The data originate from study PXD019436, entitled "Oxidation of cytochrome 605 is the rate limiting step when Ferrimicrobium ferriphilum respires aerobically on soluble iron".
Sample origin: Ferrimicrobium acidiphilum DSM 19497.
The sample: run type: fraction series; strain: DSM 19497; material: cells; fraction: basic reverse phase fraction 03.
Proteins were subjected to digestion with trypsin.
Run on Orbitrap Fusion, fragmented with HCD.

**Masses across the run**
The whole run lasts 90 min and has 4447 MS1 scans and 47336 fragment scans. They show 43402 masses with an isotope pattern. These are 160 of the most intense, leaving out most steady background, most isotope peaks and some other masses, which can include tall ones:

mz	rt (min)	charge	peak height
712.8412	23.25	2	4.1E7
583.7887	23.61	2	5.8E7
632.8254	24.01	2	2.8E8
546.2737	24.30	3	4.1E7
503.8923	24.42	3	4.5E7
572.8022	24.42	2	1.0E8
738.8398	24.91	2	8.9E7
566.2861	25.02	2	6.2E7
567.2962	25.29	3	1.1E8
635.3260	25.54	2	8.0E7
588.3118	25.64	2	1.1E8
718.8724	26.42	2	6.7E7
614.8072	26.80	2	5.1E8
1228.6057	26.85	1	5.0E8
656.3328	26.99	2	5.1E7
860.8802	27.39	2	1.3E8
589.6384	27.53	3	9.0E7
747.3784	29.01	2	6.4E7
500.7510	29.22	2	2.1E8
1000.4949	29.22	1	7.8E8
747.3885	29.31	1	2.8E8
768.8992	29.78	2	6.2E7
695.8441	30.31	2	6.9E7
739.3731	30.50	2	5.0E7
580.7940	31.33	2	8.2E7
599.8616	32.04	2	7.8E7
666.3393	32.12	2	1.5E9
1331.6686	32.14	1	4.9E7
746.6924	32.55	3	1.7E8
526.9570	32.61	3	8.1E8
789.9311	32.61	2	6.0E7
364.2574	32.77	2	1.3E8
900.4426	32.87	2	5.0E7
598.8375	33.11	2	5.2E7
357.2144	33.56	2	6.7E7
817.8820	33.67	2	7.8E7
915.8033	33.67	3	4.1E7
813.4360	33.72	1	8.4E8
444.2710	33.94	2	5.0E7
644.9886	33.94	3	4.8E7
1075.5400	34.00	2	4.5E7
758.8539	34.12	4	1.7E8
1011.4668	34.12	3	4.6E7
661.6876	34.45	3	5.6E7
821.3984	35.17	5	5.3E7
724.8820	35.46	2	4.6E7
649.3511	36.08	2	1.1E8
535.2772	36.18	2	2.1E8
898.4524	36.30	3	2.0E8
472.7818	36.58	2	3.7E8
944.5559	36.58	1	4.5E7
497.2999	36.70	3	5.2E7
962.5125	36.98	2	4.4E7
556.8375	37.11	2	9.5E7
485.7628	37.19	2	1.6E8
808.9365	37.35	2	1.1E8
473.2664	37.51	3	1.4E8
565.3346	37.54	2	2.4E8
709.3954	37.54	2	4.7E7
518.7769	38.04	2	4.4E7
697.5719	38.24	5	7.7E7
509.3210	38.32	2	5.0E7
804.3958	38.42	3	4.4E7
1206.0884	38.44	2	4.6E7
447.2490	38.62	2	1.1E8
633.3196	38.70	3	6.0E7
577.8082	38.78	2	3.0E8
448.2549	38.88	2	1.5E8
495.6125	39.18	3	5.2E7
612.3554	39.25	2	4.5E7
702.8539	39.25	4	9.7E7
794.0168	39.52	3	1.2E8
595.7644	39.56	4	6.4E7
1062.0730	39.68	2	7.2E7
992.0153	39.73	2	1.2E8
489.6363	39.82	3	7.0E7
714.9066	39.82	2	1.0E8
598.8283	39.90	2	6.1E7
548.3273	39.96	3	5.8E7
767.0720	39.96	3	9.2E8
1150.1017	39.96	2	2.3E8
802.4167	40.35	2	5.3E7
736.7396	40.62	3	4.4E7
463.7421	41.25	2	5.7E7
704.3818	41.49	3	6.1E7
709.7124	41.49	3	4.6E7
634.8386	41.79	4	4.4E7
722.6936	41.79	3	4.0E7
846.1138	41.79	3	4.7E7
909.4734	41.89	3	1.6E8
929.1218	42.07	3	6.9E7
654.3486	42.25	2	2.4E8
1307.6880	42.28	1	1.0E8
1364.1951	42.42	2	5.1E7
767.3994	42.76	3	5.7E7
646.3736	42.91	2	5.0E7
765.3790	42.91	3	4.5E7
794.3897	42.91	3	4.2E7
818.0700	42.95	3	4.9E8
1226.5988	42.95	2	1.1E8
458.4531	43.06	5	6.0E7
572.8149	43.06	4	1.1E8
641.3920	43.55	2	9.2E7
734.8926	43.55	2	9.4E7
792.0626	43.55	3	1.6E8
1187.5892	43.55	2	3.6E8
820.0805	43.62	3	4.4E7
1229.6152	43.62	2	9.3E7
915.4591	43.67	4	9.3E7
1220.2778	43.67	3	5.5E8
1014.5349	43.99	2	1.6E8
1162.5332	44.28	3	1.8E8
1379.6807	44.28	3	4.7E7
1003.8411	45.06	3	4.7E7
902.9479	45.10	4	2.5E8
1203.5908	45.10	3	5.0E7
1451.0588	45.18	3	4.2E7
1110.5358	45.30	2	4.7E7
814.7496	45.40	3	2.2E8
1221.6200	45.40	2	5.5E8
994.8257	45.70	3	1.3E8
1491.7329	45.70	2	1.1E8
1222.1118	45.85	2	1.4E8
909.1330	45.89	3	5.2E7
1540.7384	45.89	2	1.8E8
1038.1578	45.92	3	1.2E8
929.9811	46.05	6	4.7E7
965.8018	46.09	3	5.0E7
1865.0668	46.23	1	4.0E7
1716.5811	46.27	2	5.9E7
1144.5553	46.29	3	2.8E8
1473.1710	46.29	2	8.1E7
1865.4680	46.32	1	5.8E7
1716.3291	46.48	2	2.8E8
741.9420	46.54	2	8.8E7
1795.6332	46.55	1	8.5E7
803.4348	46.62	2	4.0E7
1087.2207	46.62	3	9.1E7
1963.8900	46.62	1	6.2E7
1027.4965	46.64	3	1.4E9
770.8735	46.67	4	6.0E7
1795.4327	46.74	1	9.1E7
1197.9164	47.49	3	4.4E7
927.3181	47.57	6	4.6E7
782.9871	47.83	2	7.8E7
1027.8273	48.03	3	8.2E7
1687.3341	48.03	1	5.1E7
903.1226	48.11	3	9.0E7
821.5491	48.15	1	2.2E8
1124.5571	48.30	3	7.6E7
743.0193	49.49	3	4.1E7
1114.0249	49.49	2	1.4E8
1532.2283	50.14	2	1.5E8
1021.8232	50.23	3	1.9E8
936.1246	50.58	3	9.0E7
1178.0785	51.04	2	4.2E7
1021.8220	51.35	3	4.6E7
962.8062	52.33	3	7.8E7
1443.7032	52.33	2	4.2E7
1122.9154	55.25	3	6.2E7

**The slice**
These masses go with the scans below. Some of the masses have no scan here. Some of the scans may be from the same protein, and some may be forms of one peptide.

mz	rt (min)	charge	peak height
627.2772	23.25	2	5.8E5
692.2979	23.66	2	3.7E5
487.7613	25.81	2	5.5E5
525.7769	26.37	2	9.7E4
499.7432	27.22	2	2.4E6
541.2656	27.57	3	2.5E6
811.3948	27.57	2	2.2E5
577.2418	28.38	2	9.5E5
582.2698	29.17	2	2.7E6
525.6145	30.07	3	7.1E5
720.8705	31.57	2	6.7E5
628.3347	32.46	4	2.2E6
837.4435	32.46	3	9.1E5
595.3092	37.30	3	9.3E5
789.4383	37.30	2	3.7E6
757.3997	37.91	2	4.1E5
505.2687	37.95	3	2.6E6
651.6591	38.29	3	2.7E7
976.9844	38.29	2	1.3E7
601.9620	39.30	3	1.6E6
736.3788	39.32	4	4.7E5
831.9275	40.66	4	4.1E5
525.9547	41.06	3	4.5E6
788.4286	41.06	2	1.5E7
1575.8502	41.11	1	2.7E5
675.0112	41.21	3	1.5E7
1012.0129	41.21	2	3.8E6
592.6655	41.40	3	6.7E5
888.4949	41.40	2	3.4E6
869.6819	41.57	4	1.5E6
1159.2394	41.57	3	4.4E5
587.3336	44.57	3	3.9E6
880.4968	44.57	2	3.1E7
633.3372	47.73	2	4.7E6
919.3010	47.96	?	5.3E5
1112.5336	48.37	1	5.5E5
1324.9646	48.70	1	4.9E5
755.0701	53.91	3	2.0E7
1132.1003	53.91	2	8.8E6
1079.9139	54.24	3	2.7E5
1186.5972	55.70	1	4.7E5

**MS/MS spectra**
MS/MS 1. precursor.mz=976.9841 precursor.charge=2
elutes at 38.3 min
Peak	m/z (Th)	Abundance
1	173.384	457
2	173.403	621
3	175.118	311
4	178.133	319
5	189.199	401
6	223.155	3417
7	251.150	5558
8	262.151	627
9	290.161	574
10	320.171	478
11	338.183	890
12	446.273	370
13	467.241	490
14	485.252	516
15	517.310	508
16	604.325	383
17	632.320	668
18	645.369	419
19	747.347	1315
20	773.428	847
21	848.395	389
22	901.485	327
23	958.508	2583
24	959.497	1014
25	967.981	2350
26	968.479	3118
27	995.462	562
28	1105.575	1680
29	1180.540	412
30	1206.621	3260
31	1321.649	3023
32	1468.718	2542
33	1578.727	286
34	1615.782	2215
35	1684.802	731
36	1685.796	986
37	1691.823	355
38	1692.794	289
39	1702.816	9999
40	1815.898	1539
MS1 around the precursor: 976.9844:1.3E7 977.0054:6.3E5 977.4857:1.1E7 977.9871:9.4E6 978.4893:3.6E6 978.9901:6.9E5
Peptide call: HLSFFDTFGQQQAAISR
How sure: 99%
Peaks accounted for: 175.118 y1+ | 262.151 y2+ | 446.273 y4+ | 517.310 y5+ | 645.369 y6+ | 773.428 y7+ | 901.485 y8+ | 958.508 y9+ | 1105.575 y10+ | 1206.621 y11+ | 1321.649 y12+ | 1468.718 y13+ | 1615.782 y14+ | 1702.816 y15+ | 1815.898 y16+ | 251.150 b2+ | 338.183 b3+ | 485.252 b4+ | 632.320 b5+ | 747.347 b6+ | 848.395 b7+ | 995.462 b8+ | 1180.540 b10+ | 1578.727 b14+ | 1691.823 b15+ | 1684.802 y15-H2O+ | 1685.796 y15-NH3+ | 320.171 b3-H2O+ | 467.241 b4-H2O+ | 223.155 a2+ | 604.325 a5+ | 967.981 p-H2O++ | 968.479 p-NH3++

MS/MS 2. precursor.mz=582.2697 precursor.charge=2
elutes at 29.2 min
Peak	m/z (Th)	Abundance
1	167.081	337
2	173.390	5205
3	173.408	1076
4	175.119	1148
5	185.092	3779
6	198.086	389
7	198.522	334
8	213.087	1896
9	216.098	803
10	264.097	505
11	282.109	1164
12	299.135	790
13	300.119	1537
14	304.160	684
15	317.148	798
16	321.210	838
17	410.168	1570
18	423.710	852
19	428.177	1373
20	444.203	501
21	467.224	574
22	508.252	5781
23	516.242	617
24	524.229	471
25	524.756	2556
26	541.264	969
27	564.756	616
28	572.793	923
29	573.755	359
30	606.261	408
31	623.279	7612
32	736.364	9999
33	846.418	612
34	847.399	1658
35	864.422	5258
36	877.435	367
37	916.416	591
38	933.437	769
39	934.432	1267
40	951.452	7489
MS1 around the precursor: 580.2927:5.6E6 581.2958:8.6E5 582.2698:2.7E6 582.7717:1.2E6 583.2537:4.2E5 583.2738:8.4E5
Peptide call: DPSQLDGFER
How sure: 99%
Peaks accounted for: 175.119 y1+ | 304.160 y2+ | 508.252 y4+ | 623.279 y5+ | 736.364 y6+ | 864.422 y7+ | 951.452 y8+ | 524.756 y9++ | 213.087 b2+ | 300.119 b3+ | 428.177 b4+ | 541.264 b5+ | 846.418 y7-H2O+ | 847.399 y7-NH3+ | 423.710 y7-H2O++ | 933.437 y8-H2O+ | 934.432 y8-NH3+ | 467.224 y8-H2O++ | 516.242 y9-NH3++ | 282.109 b3-H2O+ | 410.168 b4-H2O+ | 524.229 b5-NH3+ | 185.092 a2+ | 573.755 p-NH3++ | 198.086 int SQ-H2O | 216.098 int SQ

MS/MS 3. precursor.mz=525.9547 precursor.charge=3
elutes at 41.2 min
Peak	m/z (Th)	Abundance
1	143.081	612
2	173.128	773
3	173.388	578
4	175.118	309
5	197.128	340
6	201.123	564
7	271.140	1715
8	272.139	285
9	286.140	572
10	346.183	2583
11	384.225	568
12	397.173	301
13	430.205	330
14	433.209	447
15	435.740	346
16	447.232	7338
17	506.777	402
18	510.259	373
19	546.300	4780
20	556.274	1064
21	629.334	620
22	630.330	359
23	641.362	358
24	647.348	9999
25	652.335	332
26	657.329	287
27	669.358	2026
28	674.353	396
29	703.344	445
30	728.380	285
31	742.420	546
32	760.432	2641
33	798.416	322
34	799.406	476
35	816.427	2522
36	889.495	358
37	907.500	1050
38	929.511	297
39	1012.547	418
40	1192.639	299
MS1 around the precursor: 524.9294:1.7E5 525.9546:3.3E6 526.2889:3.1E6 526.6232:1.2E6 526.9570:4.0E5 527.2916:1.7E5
Peptide call: AAQIGDIFITVTGNR
How sure: 99%
Peaks accounted for: 175.118 y1+ | 346.183 y3+ | 447.232 y4+ | 546.300 y5+ | 647.348 y6+ | 760.432 y7+ | 907.500 y8+ | 1192.639 y11+ | 143.081 b2+ | 271.140 b3+ | 384.225 b4+ | 556.274 b6+ | 669.358 b7+ | 816.427 b8+ | 929.511 b9+ | 272.139 y2-NH3+ | 430.205 y4-NH3+ | 629.334 y6-H2O+ | 742.420 y7-H2O+ | 889.495 y8-H2O+ | 652.335 b7-NH3+ | 798.416 b8-H2O+ | 799.406 b8-NH3+ | 1012.547 b10-H2O+ | 641.362 a7+ | 173.128 int TV-CO | 201.123 int TV | 286.140 int IGD | 433.209 int GDIF

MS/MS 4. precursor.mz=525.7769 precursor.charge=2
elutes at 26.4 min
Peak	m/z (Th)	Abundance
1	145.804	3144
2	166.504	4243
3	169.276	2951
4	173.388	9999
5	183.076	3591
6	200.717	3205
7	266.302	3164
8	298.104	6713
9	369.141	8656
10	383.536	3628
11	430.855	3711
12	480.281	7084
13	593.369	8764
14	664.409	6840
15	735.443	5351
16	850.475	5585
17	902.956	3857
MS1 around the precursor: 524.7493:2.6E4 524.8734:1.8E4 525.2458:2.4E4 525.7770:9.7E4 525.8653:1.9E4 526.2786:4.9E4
Peptide call: EADAALYVAK
How sure: 99%
Peaks accounted for: 480.281 y4+ | 593.369 y5+ | 664.409 y6+ | 735.443 y7+ | 850.475 y8+ | 183.076 b2-H2O+ | 298.104 b3-H2O+ | 369.141 b4-H2O+

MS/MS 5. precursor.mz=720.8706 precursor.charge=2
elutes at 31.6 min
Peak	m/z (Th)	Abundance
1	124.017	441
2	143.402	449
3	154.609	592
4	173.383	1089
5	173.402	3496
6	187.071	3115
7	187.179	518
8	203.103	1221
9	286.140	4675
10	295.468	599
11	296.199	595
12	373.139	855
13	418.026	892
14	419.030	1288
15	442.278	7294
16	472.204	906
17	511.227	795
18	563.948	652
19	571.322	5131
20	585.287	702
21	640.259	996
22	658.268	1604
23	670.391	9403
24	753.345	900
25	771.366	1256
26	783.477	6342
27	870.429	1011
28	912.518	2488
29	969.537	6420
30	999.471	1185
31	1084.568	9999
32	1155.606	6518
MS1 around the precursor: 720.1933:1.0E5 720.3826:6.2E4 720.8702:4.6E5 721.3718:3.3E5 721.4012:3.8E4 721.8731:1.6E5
Peptide call: GEVADGEIVEPLGR
How sure: 99%
Peaks accounted for: 442.278 y4+ | 571.322 y5+ | 670.391 y6+ | 783.477 y7+ | 912.518 y8+ | 969.537 y9+ | 1084.568 y10+ | 1155.606 y11+ | 187.071 b2+ | 286.140 b3+ | 472.204 b5+ | 658.268 b7+ | 771.366 b8+ | 870.429 b9+ | 999.471 b10+ | 640.259 b7-H2O+ | 753.345 b8-H2O+ | 373.139 int ADGE

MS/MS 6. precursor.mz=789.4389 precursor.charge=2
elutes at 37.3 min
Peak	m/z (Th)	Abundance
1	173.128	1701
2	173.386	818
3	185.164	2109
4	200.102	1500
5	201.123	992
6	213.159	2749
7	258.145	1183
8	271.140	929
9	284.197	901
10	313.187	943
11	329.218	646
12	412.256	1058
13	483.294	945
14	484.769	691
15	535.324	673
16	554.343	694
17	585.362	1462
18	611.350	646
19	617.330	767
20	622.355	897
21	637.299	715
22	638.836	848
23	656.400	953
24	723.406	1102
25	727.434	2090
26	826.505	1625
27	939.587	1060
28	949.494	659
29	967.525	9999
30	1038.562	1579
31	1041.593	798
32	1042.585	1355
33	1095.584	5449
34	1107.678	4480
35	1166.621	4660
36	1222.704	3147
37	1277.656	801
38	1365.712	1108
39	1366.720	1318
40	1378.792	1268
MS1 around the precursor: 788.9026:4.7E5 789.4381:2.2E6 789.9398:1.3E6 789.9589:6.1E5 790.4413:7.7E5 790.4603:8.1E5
Peptide call: VLAQAGAPFTSGFIAK
How sure: 99%
Peaks accounted for: 535.324 y5+ | 622.355 y6+ | 723.406 y7+ | 967.525 y9+ | 1038.562 y10+ | 1095.584 y11+ | 1166.621 y12+ | 1365.712 y14+ | 213.159 b2+ | 284.197 b3+ | 412.256 b4+ | 483.294 b5+ | 611.350 b7+ | 201.123 y2-NH3+ | 1277.656 y13-NH3+ | 638.836 y13-H2O++ | 185.164 a2+ | 200.102 int AQ | 271.140 int AQA | 313.187 int LAQ | 637.299 int PFTSGF | 1366.720 y14+ iso1

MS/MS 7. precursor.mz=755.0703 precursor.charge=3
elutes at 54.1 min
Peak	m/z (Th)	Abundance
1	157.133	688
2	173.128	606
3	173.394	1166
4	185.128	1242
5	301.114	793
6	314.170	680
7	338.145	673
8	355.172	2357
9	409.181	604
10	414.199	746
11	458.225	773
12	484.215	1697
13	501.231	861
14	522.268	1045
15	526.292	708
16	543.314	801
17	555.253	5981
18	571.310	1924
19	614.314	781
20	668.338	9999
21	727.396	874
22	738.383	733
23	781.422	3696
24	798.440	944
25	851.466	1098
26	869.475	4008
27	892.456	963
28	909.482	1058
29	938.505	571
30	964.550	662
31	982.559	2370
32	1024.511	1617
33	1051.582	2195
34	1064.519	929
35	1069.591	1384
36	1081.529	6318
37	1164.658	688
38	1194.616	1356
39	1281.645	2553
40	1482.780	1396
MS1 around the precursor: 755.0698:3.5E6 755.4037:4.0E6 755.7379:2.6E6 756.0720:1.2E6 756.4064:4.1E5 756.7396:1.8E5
Peptide call: LAESGIGQLLSLGDQILAEHAQ
How sure: 99%
Peaks accounted for: 355.172 y3+ | 484.215 y4+ | 555.253 y5+ | 668.338 y6+ | 781.422 y7+ | 909.482 y8+ | 1024.511 y9+ | 1081.529 y10+ | 1194.616 y11+ | 1281.645 y12+ | 185.128 b2+ | 314.170 b3+ | 458.225 b5+ | 571.310 b6+ | 869.475 b9+ | 982.559 b10+ | 1069.591 b11+ | 1482.780 b15+ | 338.145 y3-NH3+ | 892.456 y8-NH3+ | 738.383 b8-H2O+ | 851.466 b9-H2O+ | 964.550 b10-H2O+ | 1051.582 b11-H2O+ | 1164.658 b12-H2O+ | 157.133 a2+ | 543.314 a6+ | 301.114 int GDQ | 409.181 int AEHA | 414.199 int LGDQ

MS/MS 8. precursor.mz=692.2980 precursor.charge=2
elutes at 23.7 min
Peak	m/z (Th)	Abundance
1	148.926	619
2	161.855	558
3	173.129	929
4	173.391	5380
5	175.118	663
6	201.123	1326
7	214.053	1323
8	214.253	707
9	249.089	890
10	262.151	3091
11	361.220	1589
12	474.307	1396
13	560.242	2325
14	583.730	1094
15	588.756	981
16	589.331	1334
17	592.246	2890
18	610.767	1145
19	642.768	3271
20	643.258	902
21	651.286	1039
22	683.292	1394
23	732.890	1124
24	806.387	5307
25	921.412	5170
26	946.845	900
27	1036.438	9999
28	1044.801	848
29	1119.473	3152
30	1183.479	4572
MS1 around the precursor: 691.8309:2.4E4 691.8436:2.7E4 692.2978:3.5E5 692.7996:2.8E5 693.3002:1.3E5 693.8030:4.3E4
Peptide call: VTM(ox)DDGC(cam)DLVSR
How sure: 99%
Peaks accounted for: 175.118 y1+ | 262.151 y2+ | 361.220 y3+ | 474.307 y4+ | 589.331 y5+ | 806.387 y7+ | 921.412 y8+ | 1036.438 y9+ | 1183.479 y10+ | 592.246 y10++ | 642.768 y11++ | 201.123 b2+ | 1119.473 y10-CH4SO+ | 560.242 y10-CH4SO++ | 583.730 y10-NH3++ | 610.767 y11-CH4SO++ | 173.129 a2+ | 683.292 p-H2O++ | 249.089 int TM(ox)

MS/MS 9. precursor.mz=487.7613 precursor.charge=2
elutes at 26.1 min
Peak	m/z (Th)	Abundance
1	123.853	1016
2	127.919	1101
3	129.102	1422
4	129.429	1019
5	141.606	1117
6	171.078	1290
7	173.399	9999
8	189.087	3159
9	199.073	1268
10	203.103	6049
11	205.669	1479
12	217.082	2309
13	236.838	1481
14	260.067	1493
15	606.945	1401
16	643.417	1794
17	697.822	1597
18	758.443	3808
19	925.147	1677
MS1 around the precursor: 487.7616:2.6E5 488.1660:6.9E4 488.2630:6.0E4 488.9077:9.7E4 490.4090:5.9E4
Peptide call: DTDGVLLNK
How sure: 80%
Peaks accounted for: 643.417 y6+ | 758.443 y7+ | 217.082 b2+ | 129.102 y1-H2O+ | 199.073 b2-H2O+ | 189.087 a2+

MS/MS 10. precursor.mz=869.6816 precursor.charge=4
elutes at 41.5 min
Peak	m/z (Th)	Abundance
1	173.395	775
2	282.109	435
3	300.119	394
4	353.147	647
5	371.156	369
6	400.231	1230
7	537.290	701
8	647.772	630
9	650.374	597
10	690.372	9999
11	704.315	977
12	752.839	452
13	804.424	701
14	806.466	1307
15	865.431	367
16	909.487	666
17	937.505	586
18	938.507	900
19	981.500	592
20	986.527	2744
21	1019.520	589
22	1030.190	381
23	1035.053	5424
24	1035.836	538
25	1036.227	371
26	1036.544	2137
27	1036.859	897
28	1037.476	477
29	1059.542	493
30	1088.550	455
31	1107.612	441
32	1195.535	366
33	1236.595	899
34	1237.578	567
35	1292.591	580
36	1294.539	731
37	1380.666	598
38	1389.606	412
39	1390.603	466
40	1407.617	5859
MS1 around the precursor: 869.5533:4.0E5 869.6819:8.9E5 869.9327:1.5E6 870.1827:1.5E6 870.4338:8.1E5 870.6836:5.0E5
Peptide call: DPSAYNTYSHTGLPPGPIGAVDSAGLMGVLHPQR
How sure: 90%
Peaks accounted for: 400.231 y3+ | 537.290 y4+ | 650.374 y5+ | 806.466 y7+ | 937.505 y8+ | 1107.612 y10+ | 804.424 y16++ | 909.487 y18++ | 986.527 y20++ | 1035.053 y21++ | 690.372 y21+++ | 981.500 y29+++ | 1059.542 y31+++ | 1088.550 y32+++ | 300.119 b3+ | 371.156 b4+ | 1294.539 b12+ | 647.772 b12++ | 1407.617 b13+ | 704.315 b13++ | 752.839 b14++ | 282.109 b3-H2O+ | 353.147 b4-H2O+ | 1389.606 b13-H2O+ | 1390.603 b13-NH3+ | 865.431 p-NH3++++

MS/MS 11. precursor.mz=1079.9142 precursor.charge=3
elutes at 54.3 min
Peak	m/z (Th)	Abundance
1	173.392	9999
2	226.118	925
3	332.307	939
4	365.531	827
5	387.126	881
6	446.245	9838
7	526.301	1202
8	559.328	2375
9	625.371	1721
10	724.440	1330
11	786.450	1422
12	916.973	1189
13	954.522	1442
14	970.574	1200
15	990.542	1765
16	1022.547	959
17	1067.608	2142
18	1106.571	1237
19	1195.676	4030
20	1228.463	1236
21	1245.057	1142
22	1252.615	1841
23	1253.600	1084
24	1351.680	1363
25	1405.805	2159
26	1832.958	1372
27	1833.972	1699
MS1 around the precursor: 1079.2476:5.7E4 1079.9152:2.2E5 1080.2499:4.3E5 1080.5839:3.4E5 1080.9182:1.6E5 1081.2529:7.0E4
Peptide call: GLGAQVVVTEIQPLPALEAVM(ox)DGFQVLPMAK
How sure: 90%
Peaks accounted for: 446.245 y4+ | 559.328 y5+ | 786.450 y7+ | 990.542 y9+ | 1252.615 y11+ | 1351.680 y12+ | 1832.958 y17+ | 916.973 y17++ | 526.301 b6+ | 625.371 b7+ | 724.440 b8+ | 954.522 b10+ | 1067.608 b11+ | 1195.676 b12+ | 1405.805 b14+ | 226.118 int QP | 1833.972 y17+ iso1

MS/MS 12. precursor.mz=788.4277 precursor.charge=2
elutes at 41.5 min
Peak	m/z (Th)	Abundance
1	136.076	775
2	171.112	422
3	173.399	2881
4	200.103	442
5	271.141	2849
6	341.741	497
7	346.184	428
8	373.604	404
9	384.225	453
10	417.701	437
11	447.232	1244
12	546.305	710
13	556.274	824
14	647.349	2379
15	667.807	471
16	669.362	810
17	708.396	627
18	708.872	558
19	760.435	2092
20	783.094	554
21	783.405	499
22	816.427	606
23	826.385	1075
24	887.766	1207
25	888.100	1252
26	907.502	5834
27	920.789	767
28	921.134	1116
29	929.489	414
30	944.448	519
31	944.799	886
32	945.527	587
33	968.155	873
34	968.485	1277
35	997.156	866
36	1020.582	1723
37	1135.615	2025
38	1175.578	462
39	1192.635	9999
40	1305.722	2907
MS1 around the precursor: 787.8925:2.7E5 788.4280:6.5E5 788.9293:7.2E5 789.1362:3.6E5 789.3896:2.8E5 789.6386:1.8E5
The same neutral mass as scan 3, in a different charge state and at about the same time. Shared peaks include that scan's b8+, y3+, y4+, y5+, y6+, y7+, y8+ and y11+.
Peptide call: AAQIGDIFITVTGNR
How sure: 99%
Peaks accounted for: 346.184 y3+ | 447.232 y4+ | 546.305 y5+ | 647.349 y6+ | 760.435 y7+ | 907.502 y8+ | 1020.582 y9+ | 1135.615 y10+ | 1192.635 y11+ | 1305.722 y12+ | 271.141 b3+ | 384.225 b4+ | 556.274 b6+ | 669.362 b7+ | 816.427 b8+ | 171.112 int IG | 200.103 int AQ

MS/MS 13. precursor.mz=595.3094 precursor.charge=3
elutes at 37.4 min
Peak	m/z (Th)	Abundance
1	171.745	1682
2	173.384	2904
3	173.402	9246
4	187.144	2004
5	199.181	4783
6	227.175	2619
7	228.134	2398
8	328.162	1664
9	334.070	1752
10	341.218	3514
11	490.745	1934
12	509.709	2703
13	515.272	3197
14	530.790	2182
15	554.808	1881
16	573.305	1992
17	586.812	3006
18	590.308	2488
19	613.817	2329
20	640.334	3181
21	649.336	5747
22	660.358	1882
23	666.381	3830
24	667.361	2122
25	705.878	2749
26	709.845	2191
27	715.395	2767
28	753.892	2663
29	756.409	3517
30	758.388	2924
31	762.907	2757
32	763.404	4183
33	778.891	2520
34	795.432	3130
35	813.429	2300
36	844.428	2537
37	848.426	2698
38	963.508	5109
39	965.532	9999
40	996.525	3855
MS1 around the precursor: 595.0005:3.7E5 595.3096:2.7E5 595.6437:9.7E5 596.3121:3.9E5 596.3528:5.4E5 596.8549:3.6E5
Peptide call: ASTNLAVFHSPFLAHAT
How sure: 99%
Peaks accounted for: 328.162 y3+ | 756.409 y7+ | 490.745 y9++ | 613.817 y11++ | 649.336 y12++ | 705.878 y13++ | 762.907 y14++ | 813.429 y15++ | 753.892 y14-H2O++ | 848.426 y16-NH3++ | 640.334 b7-NH3+ | 763.404 y14++ iso1

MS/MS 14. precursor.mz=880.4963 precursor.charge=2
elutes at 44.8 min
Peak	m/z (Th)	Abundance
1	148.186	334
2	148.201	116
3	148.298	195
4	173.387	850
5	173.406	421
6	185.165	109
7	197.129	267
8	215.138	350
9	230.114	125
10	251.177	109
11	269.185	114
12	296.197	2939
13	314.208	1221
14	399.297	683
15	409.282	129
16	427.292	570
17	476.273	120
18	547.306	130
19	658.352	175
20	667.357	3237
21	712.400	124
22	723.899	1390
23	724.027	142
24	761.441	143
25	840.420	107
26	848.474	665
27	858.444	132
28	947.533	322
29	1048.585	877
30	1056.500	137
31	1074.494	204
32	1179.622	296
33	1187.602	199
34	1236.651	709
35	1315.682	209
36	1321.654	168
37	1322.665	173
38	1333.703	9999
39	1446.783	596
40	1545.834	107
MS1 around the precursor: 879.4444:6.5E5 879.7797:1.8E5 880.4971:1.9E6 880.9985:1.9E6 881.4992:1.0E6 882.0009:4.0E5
Peptide call: LTVLPGMTVSTIASELK
How sure: 99%
Peaks accounted for: 476.273 y4+ | 547.306 y5+ | 761.441 y7+ | 848.474 y8+ | 947.533 y9+ | 1048.585 y10+ | 1179.622 y11+ | 1236.651 y12+ | 1333.703 y13+ | 667.357 y13++ | 1446.783 y14+ | 723.899 y14++ | 1545.834 y15+ | 215.138 b2+ | 314.208 b3+ | 427.292 b4+ | 712.400 b7+ | 1315.682 y13-H2O+ | 658.352 y13-H2O++ | 197.129 b2-H2O+ | 296.197 b3-H2O+ | 409.282 b4-H2O+ | 399.297 a4+

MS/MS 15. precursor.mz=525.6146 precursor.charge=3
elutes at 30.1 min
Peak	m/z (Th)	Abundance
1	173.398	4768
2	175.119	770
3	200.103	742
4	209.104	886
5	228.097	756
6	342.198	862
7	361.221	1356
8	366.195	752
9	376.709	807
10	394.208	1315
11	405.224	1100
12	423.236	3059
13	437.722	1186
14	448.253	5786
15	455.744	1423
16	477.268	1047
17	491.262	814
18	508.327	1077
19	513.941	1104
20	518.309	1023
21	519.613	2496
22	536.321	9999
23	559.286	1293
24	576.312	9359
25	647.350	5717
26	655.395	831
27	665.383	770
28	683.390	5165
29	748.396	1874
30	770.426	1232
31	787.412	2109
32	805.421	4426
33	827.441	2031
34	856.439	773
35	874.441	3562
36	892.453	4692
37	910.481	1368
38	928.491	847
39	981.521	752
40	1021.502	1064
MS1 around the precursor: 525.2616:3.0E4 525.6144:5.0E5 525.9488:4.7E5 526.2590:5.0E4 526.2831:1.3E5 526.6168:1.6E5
Peptide call: HATLLFSGTAQSSVR
How sure: 99%
Peaks accounted for: 175.119 y1+ | 361.221 y3+ | 448.253 y4+ | 576.312 y5+ | 647.350 y6+ | 748.396 y7+ | 805.421 y8+ | 892.453 y9+ | 209.104 b2+ | 423.236 b4+ | 536.321 b5+ | 683.390 b6+ | 342.198 b6++ | 770.426 b7+ | 827.441 b8+ | 928.491 b9+ | 559.286 y5-NH3+ | 787.412 y8-H2O+ | 394.208 y8-H2O++ | 874.441 y9-H2O+ | 437.722 y9-H2O++ | 1021.502 y10-H2O+ | 405.224 b4-H2O+ | 518.309 b5-H2O+ | 665.383 b6-H2O+ | 376.709 b7-H2O++ | 910.481 b9-H2O+ | 455.744 b9-H2O++ | 981.521 b10-H2O+ | 491.262 b10-H2O++ | 508.327 a5+ | 655.395 a6+ | 519.613 p-H2O+++ | 200.103 int AQ

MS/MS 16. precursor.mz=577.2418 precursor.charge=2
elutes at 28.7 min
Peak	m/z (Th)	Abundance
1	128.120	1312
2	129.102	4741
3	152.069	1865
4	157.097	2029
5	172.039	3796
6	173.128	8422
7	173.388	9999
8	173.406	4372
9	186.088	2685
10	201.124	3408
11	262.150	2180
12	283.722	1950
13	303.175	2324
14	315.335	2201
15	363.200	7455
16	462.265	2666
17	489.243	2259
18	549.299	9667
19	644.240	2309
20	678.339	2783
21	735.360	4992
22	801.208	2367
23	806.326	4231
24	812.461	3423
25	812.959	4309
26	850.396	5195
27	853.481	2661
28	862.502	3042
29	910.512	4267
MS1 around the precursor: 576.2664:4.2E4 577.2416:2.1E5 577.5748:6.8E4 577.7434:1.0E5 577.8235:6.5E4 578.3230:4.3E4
Peptide call: unidentified

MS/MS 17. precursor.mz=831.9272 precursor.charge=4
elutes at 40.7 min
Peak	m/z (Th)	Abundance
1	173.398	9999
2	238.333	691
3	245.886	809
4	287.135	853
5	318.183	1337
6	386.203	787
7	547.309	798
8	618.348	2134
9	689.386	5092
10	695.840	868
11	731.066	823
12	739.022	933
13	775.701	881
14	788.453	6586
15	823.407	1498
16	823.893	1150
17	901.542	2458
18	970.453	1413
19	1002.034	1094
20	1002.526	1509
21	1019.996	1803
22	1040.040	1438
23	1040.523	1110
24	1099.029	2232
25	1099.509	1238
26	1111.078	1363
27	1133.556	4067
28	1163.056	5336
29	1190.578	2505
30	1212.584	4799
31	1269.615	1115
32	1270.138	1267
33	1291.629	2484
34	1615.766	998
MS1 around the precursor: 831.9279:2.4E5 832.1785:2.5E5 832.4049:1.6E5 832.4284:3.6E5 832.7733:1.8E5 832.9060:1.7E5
Peptide call: SAQVFEADGLSPAGHYHSLSAAQVIVAASIAEK
How sure: 90%
Peaks accounted for: 547.309 y5+ | 618.348 y6+ | 689.386 y7+ | 788.453 y8+ | 901.542 y9+ | 287.135 b3+ | 386.203 b4+ | 1099.029 b22++ | 1163.056 b23++ | 775.701 b23+++ | 1212.584 b24++

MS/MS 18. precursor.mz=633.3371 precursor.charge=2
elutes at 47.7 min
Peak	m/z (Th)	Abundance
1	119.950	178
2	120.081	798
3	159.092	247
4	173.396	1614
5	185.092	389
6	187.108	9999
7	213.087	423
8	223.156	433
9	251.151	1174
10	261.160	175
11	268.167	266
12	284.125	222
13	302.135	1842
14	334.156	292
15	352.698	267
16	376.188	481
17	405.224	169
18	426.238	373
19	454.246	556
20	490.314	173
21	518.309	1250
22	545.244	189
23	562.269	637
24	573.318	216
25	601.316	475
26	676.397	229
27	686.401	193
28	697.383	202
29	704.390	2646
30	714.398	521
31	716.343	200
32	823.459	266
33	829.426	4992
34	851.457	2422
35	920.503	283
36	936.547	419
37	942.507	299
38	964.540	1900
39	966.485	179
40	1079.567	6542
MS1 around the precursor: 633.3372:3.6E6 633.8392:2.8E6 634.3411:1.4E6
Peptide call: VSDIEVDVVYK
How sure: 80%
Peaks accounted for: 851.457 y7+ | 964.540 y8+ | 1079.567 y9+ | 187.108 b2+ | 302.135 b3+ | 352.698 y6-H2O++ | 284.125 b3-H2O+

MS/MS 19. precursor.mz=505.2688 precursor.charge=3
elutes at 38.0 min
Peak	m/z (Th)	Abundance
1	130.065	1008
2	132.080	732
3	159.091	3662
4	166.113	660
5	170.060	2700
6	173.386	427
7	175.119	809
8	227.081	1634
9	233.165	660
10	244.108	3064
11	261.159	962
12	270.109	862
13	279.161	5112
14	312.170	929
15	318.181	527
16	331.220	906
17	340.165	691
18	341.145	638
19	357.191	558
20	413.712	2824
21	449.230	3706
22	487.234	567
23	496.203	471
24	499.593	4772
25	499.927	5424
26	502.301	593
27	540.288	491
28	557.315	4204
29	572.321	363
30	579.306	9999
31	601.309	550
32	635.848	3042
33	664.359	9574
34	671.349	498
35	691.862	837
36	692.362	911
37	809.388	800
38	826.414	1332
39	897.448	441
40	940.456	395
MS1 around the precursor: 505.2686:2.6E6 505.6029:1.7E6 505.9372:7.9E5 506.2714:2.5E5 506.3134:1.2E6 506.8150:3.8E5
Peptide call: WGIFLAPGDPERR
How sure: 99%
Peaks accounted for: 175.119 y1+ | 331.220 y2+ | 166.113 y2++ | 557.315 y4+ | 279.161 y4++ | 826.414 y7+ | 413.712 y7++ | 897.448 y8+ | 449.230 y8++ | 579.306 y10++ | 635.848 y11++ | 664.359 y12++ | 244.108 b2+ | 357.191 b3+ | 540.288 y4-NH3+ | 809.388 y7-NH3+ | 499.593 p-NH3+++ | 233.165 int IF-CO | 261.159 int IF | 270.109 int PGD | 318.181 int GIF | 341.145 int APGD | 496.203 int PGDPE | 159.091 imm. W | 499.927 p-NH3+++ iso1

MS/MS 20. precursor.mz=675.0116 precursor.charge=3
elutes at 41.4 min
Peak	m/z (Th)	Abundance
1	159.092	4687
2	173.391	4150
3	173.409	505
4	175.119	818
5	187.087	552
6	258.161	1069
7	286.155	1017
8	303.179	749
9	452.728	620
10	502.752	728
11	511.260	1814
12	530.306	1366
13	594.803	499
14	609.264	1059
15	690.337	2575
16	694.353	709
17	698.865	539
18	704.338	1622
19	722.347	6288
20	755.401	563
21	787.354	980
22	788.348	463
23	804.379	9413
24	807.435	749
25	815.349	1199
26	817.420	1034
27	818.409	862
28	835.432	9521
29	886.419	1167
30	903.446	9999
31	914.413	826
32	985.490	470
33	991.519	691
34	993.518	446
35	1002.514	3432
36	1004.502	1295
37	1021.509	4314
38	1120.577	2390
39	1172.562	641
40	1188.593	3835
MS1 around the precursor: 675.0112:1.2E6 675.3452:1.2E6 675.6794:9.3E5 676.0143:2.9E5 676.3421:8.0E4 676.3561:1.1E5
Peptide call: EHLDNLIWVVNC(cam)NLQR
How sure: 99%
Peaks accounted for: 175.119 y1+ | 303.179 y2+ | 530.306 y4+ | 690.337 y5+ | 804.379 y6+ | 903.446 y7+ | 1002.514 y8+ | 1188.593 y9+ | 594.803 y9++ | 609.264 b5+ | 722.347 b6+ | 835.432 b7+ | 1021.509 b8+ | 511.260 b8++ | 1120.577 b9+ | 286.155 y2-NH3+ | 787.354 y6-NH3+ | 886.419 y7-NH3+ | 985.490 y8-NH3+ | 704.338 b6-H2O+ | 817.420 b7-H2O+ | 818.409 b7-NH3+ | 694.353 a6+ | 807.435 a7+ | 993.518 a8+ | 159.092 imm. W

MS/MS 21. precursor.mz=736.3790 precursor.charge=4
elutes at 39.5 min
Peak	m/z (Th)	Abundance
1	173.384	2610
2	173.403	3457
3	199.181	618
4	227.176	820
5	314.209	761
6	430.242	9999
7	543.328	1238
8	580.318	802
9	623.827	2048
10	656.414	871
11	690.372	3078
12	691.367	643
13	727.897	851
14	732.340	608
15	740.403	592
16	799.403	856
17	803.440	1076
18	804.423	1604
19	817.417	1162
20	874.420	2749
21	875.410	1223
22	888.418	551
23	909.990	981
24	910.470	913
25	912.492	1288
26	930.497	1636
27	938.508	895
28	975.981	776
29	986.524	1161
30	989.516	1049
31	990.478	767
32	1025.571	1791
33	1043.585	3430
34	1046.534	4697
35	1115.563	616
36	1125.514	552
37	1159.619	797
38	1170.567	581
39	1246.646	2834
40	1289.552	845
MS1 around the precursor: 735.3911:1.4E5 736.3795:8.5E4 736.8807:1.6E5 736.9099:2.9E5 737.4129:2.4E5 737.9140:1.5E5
Peptide call: NTYSHTGLPPGPIGAVDSAGLMGVLHPQR
How sure: 40%
Peaks accounted for: 740.403 y14++ | 804.423 y16++ | 986.524 y20++ | 690.372 y21+++ | 874.420 b8+ | 1125.514 b11+

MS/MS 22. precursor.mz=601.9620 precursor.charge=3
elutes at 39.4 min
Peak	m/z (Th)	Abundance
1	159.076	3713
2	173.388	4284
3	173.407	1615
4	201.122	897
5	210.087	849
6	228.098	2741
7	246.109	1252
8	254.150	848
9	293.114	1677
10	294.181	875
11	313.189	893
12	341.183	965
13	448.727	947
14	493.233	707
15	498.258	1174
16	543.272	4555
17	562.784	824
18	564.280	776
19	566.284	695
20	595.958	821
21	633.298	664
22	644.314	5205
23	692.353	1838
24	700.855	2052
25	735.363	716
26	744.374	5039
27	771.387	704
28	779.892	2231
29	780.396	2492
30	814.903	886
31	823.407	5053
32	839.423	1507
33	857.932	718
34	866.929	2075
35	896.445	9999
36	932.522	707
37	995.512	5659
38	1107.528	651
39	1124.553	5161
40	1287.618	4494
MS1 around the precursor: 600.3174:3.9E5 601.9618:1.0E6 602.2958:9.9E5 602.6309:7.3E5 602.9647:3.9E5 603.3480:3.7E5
Peptide call: ASSASLYEVGFNHFFK
How sure: 99%
Peaks accounted for: 294.181 y2+ | 692.353 y5+ | 839.423 y6+ | 896.445 y7+ | 448.727 y7++ | 995.512 y8+ | 498.258 y8++ | 1124.553 y9+ | 562.784 y9++ | 1287.618 y10+ | 644.314 y10++ | 700.855 y11++ | 744.374 y12++ | 779.892 y13++ | 823.407 y14++ | 866.929 y15++ | 159.076 b2+ | 246.109 b3+ | 1107.528 y9-NH3+ | 735.363 y12-H2O++ | 814.903 y14-NH3++ | 228.098 b3-H2O+ | 595.958 p-H2O+++ | 201.122 int SL | 293.114 int YE | 493.233 int SLYE | 780.396 y13++ iso1

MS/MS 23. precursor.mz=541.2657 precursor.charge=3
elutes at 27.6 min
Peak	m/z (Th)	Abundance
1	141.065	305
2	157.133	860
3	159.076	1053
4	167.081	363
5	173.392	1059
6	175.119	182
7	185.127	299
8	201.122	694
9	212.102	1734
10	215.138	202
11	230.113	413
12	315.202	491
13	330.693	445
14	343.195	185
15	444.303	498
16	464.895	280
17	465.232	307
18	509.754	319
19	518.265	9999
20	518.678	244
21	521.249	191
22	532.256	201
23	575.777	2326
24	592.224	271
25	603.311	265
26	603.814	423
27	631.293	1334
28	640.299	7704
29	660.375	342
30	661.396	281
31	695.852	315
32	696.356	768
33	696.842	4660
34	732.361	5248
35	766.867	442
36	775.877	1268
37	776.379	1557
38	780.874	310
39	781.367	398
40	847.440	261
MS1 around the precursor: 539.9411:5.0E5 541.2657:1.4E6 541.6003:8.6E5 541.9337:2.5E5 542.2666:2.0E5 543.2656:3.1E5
Peptide call: ASAIEDPYDTDRIR
How sure: 99%
Peaks accounted for: 175.119 y1+ | 444.303 y3+ | 660.375 y5+ | 330.693 y5++ | 518.265 y8++ | 575.777 y9++ | 640.299 y10++ | 696.842 y11++ | 464.895 y11+++ | 732.361 y12++ | 775.877 y13++ | 159.076 b2+ | 230.113 b3+ | 343.195 b4+ | 509.754 y8-NH3++ | 631.293 y10-H2O++ | 766.867 y13-H2O++ | 141.065 b2-H2O+ | 212.102 b3-H2O+ | 315.202 a4+ | 157.133 int AI-CO | 185.127 int AI | 592.224 int PYDTD | 465.232 y11+++ iso1 | 776.379 y13++ iso1

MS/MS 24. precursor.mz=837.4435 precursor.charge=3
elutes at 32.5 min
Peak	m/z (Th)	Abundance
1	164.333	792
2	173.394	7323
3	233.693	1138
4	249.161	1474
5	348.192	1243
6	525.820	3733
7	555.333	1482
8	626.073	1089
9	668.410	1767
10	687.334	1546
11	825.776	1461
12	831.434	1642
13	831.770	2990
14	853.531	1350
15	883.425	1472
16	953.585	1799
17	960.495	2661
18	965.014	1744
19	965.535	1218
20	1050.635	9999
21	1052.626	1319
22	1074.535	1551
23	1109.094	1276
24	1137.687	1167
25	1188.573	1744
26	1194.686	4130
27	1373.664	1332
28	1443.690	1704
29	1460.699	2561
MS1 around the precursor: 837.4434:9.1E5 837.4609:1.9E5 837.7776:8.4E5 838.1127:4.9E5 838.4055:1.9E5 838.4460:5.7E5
Peptide call: LYAAYHAAVNNQGSPTAILAHTVK
How sure: 90%
Peaks accounted for: 555.333 y5+ | 668.410 y6+ | 953.585 y9+ | 1050.635 y10+ | 525.820 y10++ | 1194.686 y12+ | 965.014 y19++ | 348.192 b3+ | 960.495 b9+ | 1074.535 b10+ | 1188.573 b11+ | 1373.664 b13+ | 687.334 b13++ | 1460.699 b14+ | 249.161 a2+ | 831.434 p-H2O+++ | 831.770 p-NH3+++

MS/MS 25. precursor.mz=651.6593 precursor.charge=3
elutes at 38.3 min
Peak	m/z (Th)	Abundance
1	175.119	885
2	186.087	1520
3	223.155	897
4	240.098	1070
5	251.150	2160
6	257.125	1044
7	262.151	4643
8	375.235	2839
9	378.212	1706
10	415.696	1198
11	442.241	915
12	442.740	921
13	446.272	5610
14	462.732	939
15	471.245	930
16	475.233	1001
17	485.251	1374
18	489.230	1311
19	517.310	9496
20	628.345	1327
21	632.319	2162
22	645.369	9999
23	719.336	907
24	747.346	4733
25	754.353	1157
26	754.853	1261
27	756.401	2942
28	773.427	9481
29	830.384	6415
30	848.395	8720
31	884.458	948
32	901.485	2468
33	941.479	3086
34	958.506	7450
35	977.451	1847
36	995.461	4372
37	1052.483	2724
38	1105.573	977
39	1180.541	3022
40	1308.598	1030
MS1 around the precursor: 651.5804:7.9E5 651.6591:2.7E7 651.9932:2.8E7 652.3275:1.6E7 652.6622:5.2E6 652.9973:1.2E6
Same neutral mass as scan 1, in a different charge state and at about the same time. Shared peaks include scan 1's y2+, y4+, y5+, y6+, y7+, y8+, y9+ and y10+.
Peptide call: HLSFFDTFGQQQAAISR
How sure: 99%
Peaks accounted for: 175.119 y1+ | 262.151 y2+ | 375.235 y3+ | 446.272 y4+ | 517.310 y5+ | 645.369 y6+ | 773.427 y7+ | 901.485 y8+ | 958.506 y9+ | 1105.573 y10+ | 251.150 b2+ | 485.251 b4+ | 632.319 b5+ | 747.346 b6+ | 848.395 b7+ | 995.461 b8+ | 1052.483 b9+ | 1180.541 b10+ | 1308.598 b11+ | 754.353 b13++ | 628.345 y6-NH3+ | 756.401 y7-NH3+ | 378.212 y7-H2O++ | 884.458 y8-NH3+ | 442.241 y8-H2O++ | 941.479 y9-NH3+ | 471.245 y9-NH3++ | 830.384 b7-H2O+ | 415.696 b7-H2O++ | 977.451 b8-H2O+ | 489.230 b8-H2O++ | 223.155 a2+ | 186.087 int GQ | 257.125 int QQ | 442.740 y8-H2O++ iso1 | 754.853 b13++ iso1

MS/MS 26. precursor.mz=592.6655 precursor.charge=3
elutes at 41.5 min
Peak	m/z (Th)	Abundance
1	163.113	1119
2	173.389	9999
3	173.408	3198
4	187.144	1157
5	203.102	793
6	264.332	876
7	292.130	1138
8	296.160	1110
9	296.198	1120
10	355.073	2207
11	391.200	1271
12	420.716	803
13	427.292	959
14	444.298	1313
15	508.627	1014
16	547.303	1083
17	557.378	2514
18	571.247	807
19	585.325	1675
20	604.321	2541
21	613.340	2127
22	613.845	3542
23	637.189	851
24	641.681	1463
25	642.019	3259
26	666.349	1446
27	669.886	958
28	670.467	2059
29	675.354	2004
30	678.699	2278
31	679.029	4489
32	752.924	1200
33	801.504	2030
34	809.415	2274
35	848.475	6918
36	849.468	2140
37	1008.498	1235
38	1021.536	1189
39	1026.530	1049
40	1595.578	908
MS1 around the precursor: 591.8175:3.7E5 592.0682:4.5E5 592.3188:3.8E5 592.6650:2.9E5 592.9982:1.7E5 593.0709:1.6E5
Against scan 14, the neutral mass is about 16.00 Da heavier. Shared peaks include that scan's b4+, y5+ and y8+. Shifted by that mass, divided by the ion's charge: that scan's y13++ to 675.354.
Peptide call: LTVLPGM(ox)TVSTIASELK
How sure: 60%
Peaks accounted for: 547.303 y5+ | 848.475 y8+ | 675.354 y13++ | 427.292 b4+ | 666.349 y13-H2O++ | 296.198 b3-H2O+ | 187.144 a2+

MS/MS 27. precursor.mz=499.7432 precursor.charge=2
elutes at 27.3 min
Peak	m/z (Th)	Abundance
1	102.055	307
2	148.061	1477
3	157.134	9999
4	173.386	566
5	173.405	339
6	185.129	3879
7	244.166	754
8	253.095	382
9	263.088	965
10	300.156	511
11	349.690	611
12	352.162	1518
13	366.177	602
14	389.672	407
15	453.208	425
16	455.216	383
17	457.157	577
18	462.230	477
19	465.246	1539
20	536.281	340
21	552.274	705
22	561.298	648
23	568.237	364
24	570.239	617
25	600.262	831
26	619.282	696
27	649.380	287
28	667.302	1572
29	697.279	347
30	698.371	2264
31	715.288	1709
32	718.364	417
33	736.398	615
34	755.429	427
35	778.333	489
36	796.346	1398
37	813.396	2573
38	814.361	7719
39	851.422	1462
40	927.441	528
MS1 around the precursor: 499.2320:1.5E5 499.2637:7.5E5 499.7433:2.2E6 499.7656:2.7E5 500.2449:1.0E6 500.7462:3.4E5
Peptide call: ALVDHLSDE
How sure: 99%
Peaks accounted for: 148.061 y1+ | 263.088 y2+ | 600.262 y5+ | 715.288 y6+ | 814.361 y7+ | 927.441 y8+ | 185.129 b2+ | 536.281 b5+ | 736.398 b7+ | 851.422 b8+ | 697.279 y6-H2O+ | 796.346 y7-H2O+ | 455.216 y8-H2O++ | 157.134 a2+ | 253.095 int DH | 352.162 int VDH | 366.177 int DHL | 453.208 int DHLS | 465.246 int LVDH | 102.055 imm. E

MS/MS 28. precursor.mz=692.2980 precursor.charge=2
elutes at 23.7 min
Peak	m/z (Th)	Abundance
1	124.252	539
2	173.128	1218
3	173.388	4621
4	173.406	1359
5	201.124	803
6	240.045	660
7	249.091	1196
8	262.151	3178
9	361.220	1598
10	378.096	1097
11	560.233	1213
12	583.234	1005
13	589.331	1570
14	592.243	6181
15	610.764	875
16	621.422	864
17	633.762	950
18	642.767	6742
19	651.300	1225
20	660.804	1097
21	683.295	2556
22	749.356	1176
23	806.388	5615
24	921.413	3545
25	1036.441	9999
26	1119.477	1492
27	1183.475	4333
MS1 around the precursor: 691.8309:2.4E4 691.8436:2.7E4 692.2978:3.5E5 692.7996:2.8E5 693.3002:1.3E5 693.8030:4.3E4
Same precursor as scan 8 and at about the same time. The peaks in common include that scan's y3+, y5+, y7+, y8+, y9+, y10+, y10++ and y11++.
Peptide call: VTM(ox)DDGC(cam)DLVSR
How sure: 99%
Peaks accounted for: 262.151 y2+ | 361.220 y3+ | 589.331 y5+ | 749.356 y6+ | 806.388 y7+ | 921.413 y8+ | 1036.441 y9+ | 1183.475 y10+ | 592.243 y10++ | 642.767 y11++ | 201.124 b2+ | 1119.477 y10-CH4SO+ | 583.234 y10-H2O++ | 610.764 y11-CH4SO++ | 633.762 y11-H2O++ | 173.128 a2+ | 683.295 p-H2O++ | 249.091 int TM(ox) | 378.096 int M(ox)DD

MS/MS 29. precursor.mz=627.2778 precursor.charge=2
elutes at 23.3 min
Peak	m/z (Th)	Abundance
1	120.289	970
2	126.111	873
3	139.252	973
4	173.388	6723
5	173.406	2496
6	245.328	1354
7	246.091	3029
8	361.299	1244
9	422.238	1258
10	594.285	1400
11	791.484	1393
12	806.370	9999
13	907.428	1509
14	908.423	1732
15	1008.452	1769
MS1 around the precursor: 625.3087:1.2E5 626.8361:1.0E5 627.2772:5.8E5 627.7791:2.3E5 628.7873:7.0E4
Peptide call: MNTTPDGDFQK
How sure: 99%
Peaks accounted for: 422.238 y3+ | 594.285 y5+ | 806.370 y7+ | 907.428 y8+ | 1008.452 y9+ | 246.091 b2+

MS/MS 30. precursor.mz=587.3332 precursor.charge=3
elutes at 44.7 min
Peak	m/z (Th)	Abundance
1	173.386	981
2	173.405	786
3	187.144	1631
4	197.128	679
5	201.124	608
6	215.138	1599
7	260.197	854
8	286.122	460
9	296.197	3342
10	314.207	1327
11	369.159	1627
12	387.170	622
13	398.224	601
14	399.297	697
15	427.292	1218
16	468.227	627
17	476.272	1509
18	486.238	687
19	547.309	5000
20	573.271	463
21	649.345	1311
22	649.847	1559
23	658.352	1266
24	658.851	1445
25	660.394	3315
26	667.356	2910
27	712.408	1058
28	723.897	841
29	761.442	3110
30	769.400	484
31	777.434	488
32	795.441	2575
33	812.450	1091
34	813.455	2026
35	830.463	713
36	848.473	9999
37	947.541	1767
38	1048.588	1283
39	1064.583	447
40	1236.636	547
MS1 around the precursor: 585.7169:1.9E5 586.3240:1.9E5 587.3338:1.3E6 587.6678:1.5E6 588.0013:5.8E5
Same neutral mass as scan 14, in a different charge state and at about the same time. Recurring here: that scan's y4+, y5+, y7+, y8+, y9+, y10+, y13++ and y14++.
Peptide call: LTVLPGMTVSTIASELK
How sure: 99%
Peaks accounted for: 260.197 y2+ | 476.272 y4+ | 547.309 y5+ | 660.394 y6+ | 761.442 y7+ | 848.473 y8+ | 947.541 y9+ | 1048.588 y10+ | 667.356 y13++ | 723.897 y14++ | 215.138 b2+ | 314.207 b3+ | 427.292 b4+ | 712.408 b7+ | 813.455 b8+ | 830.463 y8-H2O+ | 658.352 y13-H2O++ | 197.128 b2-H2O+ | 296.197 b3-H2O+ | 795.441 b8-H2O+ | 187.144 a2+ | 399.297 a4+ | 201.124 int TV | 286.122 int PGM | 387.170 int PGMT | 486.238 int PGMTV | 573.271 int PGMTVS | 658.851 y13-H2O++ iso1

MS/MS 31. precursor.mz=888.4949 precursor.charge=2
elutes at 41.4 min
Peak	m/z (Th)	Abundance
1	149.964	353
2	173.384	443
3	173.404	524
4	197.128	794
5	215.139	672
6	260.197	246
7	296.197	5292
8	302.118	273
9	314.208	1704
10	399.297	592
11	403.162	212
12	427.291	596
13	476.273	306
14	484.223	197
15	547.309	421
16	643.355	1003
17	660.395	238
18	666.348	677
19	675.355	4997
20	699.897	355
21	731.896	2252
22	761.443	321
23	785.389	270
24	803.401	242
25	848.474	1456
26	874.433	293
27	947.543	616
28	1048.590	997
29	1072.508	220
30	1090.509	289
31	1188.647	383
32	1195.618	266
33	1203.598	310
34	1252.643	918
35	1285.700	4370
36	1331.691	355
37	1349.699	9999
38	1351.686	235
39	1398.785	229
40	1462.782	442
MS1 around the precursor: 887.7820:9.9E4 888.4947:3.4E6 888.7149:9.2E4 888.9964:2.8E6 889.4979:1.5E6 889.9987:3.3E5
Relative to scan 14, the neutral mass is about 16.00 Da heavier. Recurring here: scan 14's b3+, b4+, y4+, y5+, y7+, y8+, y9+ and y10+. Shifted by that mass, divided by the ion's charge: scan 14's y11+ to 1195.618, y12+ to 1252.643, y13+ to 1349.699, y13++ to 675.355, y14+ to 1462.782.
Peptide call: LTVLPGM(ox)TVSTIASELK
How sure: 99%
Peaks accounted for: 260.197 y2+ | 476.273 y4+ | 547.309 y5+ | 660.395 y6+ | 761.443 y7+ | 848.474 y8+ | 947.543 y9+ | 1048.590 y10+ | 1195.618 y11+ | 1252.643 y12+ | 1349.699 y13+ | 675.355 y13++ | 1462.782 y14+ | 731.896 y14++ | 215.139 b2+ | 314.208 b3+ | 427.291 b4+ | 1188.647 y12-CH4SO+ | 1285.700 y13-CH4SO+ | 1331.691 y13-H2O+ | 643.355 y13-CH4SO++ | 666.348 y13-H2O++ | 1398.785 y14-CH4SO+ | 699.897 y14-CH4SO++ | 197.128 b2-H2O+ | 296.197 b3-H2O+ | 399.297 a4+ | 302.118 int PGM(ox) | 403.162 int PGM(ox)T

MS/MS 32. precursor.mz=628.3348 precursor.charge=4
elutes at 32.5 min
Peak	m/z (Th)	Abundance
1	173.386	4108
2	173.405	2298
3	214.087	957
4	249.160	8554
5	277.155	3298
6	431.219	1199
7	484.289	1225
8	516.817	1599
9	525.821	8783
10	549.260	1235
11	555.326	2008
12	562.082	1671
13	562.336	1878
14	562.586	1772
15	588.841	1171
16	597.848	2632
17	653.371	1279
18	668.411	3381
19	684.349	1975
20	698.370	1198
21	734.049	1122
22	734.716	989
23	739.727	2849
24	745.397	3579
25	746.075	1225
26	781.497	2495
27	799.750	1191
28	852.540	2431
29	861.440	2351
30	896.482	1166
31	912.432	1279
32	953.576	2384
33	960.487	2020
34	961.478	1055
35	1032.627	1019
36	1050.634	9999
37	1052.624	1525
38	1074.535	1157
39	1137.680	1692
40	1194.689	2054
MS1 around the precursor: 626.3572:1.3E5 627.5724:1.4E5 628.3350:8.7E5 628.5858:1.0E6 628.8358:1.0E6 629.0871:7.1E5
The same neutral mass as scan 24, in a different charge state and at about the same time. The peaks in common include that scan's b9+, b10+, y5+, y6+, y9+, y10+, y10++ and y12+.
Peptide call: LYAAYHAAVNNQGSPTAILAHTVK
How sure: 99%
Peaks accounted for: 484.289 y4+ | 555.326 y5+ | 668.411 y6+ | 781.497 y7+ | 852.540 y8+ | 953.576 y9+ | 1050.634 y10+ | 525.821 y10++ | 1194.689 y12+ | 597.848 y12++ | 745.397 y22+++ | 799.750 y23+++ | 277.155 b2+ | 431.219 b8++ | 960.487 b9+ | 1074.535 b10+ | 1032.627 y10-H2O+ | 516.817 y10-H2O++ | 588.841 y12-H2O++ | 653.371 y13-NH3++ | 249.160 a2+

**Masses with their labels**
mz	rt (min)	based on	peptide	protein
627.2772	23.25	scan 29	MNTTPDGDFQK	aceE
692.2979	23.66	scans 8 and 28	VTM(ox)DDGC(cam)DLVSR	ahcY
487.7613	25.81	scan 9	DTDGVLLNK (uncertain)	aceE, if the peptide is right
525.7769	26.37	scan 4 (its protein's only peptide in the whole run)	EADAALYVAK	gmr1 (rests on one peptide)
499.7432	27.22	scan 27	ALVDHLSDE	aceE
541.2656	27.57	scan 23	ASAIEDPYDTDRIR	boxB
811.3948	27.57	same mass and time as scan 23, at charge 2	ASAIEDPYDTDRIR	boxB
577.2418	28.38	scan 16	unknown	-
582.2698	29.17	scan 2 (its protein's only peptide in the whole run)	DPSQLDGFER	hisH (rests on one peptide)
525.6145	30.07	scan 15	HATLLFSGTAQSSVR	aceE
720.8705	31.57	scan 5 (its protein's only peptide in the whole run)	GEVADGEIVEPLGR	bfmBAB (rests on one peptide)
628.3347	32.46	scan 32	LYAAYHAAVNNQGSPTAILAHTVK	aceE
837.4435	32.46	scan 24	LYAAYHAAVNNQGSPTAILAHTVK	aceE
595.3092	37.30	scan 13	ASTNLAVFHSPFLAHAT	mltG
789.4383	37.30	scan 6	VLAQAGAPFTSGFIAK	nuoN
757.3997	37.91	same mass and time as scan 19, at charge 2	WGIFLAPGDPERR	boxB
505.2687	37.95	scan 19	WGIFLAPGDPERR	boxB
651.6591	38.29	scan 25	HLSFFDTFGQQQAAISR	mltG
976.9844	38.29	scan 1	HLSFFDTFGQQQAAISR	mltG
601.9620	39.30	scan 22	ASSASLYEVGFNHFFK	aceE
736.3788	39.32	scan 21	NTYSHTGLPPGPIGAVDSAGLMGVLHPQR (only a guess)	mltG, if the peptide is right
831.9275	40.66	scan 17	SAQVFEADGLSPAGHYHSLSAAQVIVAASIAEK	mltG
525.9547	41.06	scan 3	AAQIGDIFITVTGNR	ahcY
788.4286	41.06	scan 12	AAQIGDIFITVTGNR	ahcY
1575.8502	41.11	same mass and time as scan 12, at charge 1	AAQIGDIFITVTGNR	ahcY
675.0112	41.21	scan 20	EHLDNLIWVVNC(cam)NLQR	aceE
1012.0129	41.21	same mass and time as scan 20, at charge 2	EHLDNLIWVVNC(cam)NLQR	aceE
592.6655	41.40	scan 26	LTVLPGM(ox)TVSTIASELK (uncertain)	mltG, if the peptide is right
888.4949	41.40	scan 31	LTVLPGM(ox)TVSTIASELK	mltG
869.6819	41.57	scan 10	DPSAYNTYSHTGLPPGPIGAVDSAGLMGVLHPQR	mltG
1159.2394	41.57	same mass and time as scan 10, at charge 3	DPSAYNTYSHTGLPPGPIGAVDSAGLMGVLHPQR	mltG
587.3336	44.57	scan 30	LTVLPGMTVSTIASELK	mltG
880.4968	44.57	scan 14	LTVLPGMTVSTIASELK	mltG
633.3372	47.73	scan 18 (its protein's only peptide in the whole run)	VSDIEVDVVYK (uncertain)	YgjP-like metallopeptidase domain-containing protein (A0A0D8FV18), if the peptide is right (rests on one peptide)
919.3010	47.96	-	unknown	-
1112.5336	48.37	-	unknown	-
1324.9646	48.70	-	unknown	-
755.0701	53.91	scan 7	LAESGIGQLLSLGDQILAEHAQ	rph
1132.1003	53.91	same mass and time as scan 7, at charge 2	LAESGIGQLLSLGDQILAEHAQ	rph
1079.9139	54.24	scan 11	GLGAQVVVTEIQPLPALEAVM(ox)DGFQVLPMAK	ahcY
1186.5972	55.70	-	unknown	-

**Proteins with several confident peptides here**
- Scans 1, 10, 13, 14, 17, 25, 30 and 31: 5 peptides of Endolytic murein transglycosylase (mltG, A0A0D8FXI7). These scans cover residues 109-125, 140-156, 186-218, 267-300 and 314-330 of its 334 residues. Scans 21 and 26 may belong here too.
- Scans 3, 8, 11, 12 and 28: 3 peptides of Adenosylhomocysteinase (ahcY, A0A0D8FXT6). These scans cover residues 121-132 and 228-273 of its 425 residues.
- Scans 15, 20, 22, 24, 27, 29 and 32: 6 peptides of Pyruvate dehydrogenase E1 component (aceE, A0A0D8FY29). These scans cover residues 165-180, 302-317, 368-378, 400-408, 423-446 and 802-816 of its 963 residues. Scan 9 may belong here too.
- Scans 19 and 23: 2 peptides of Benzoyl-CoA oxygenase component B (boxB, A0A0D8FYF5). These scans cover residues 76-88 and 266-279 of its 480 residues.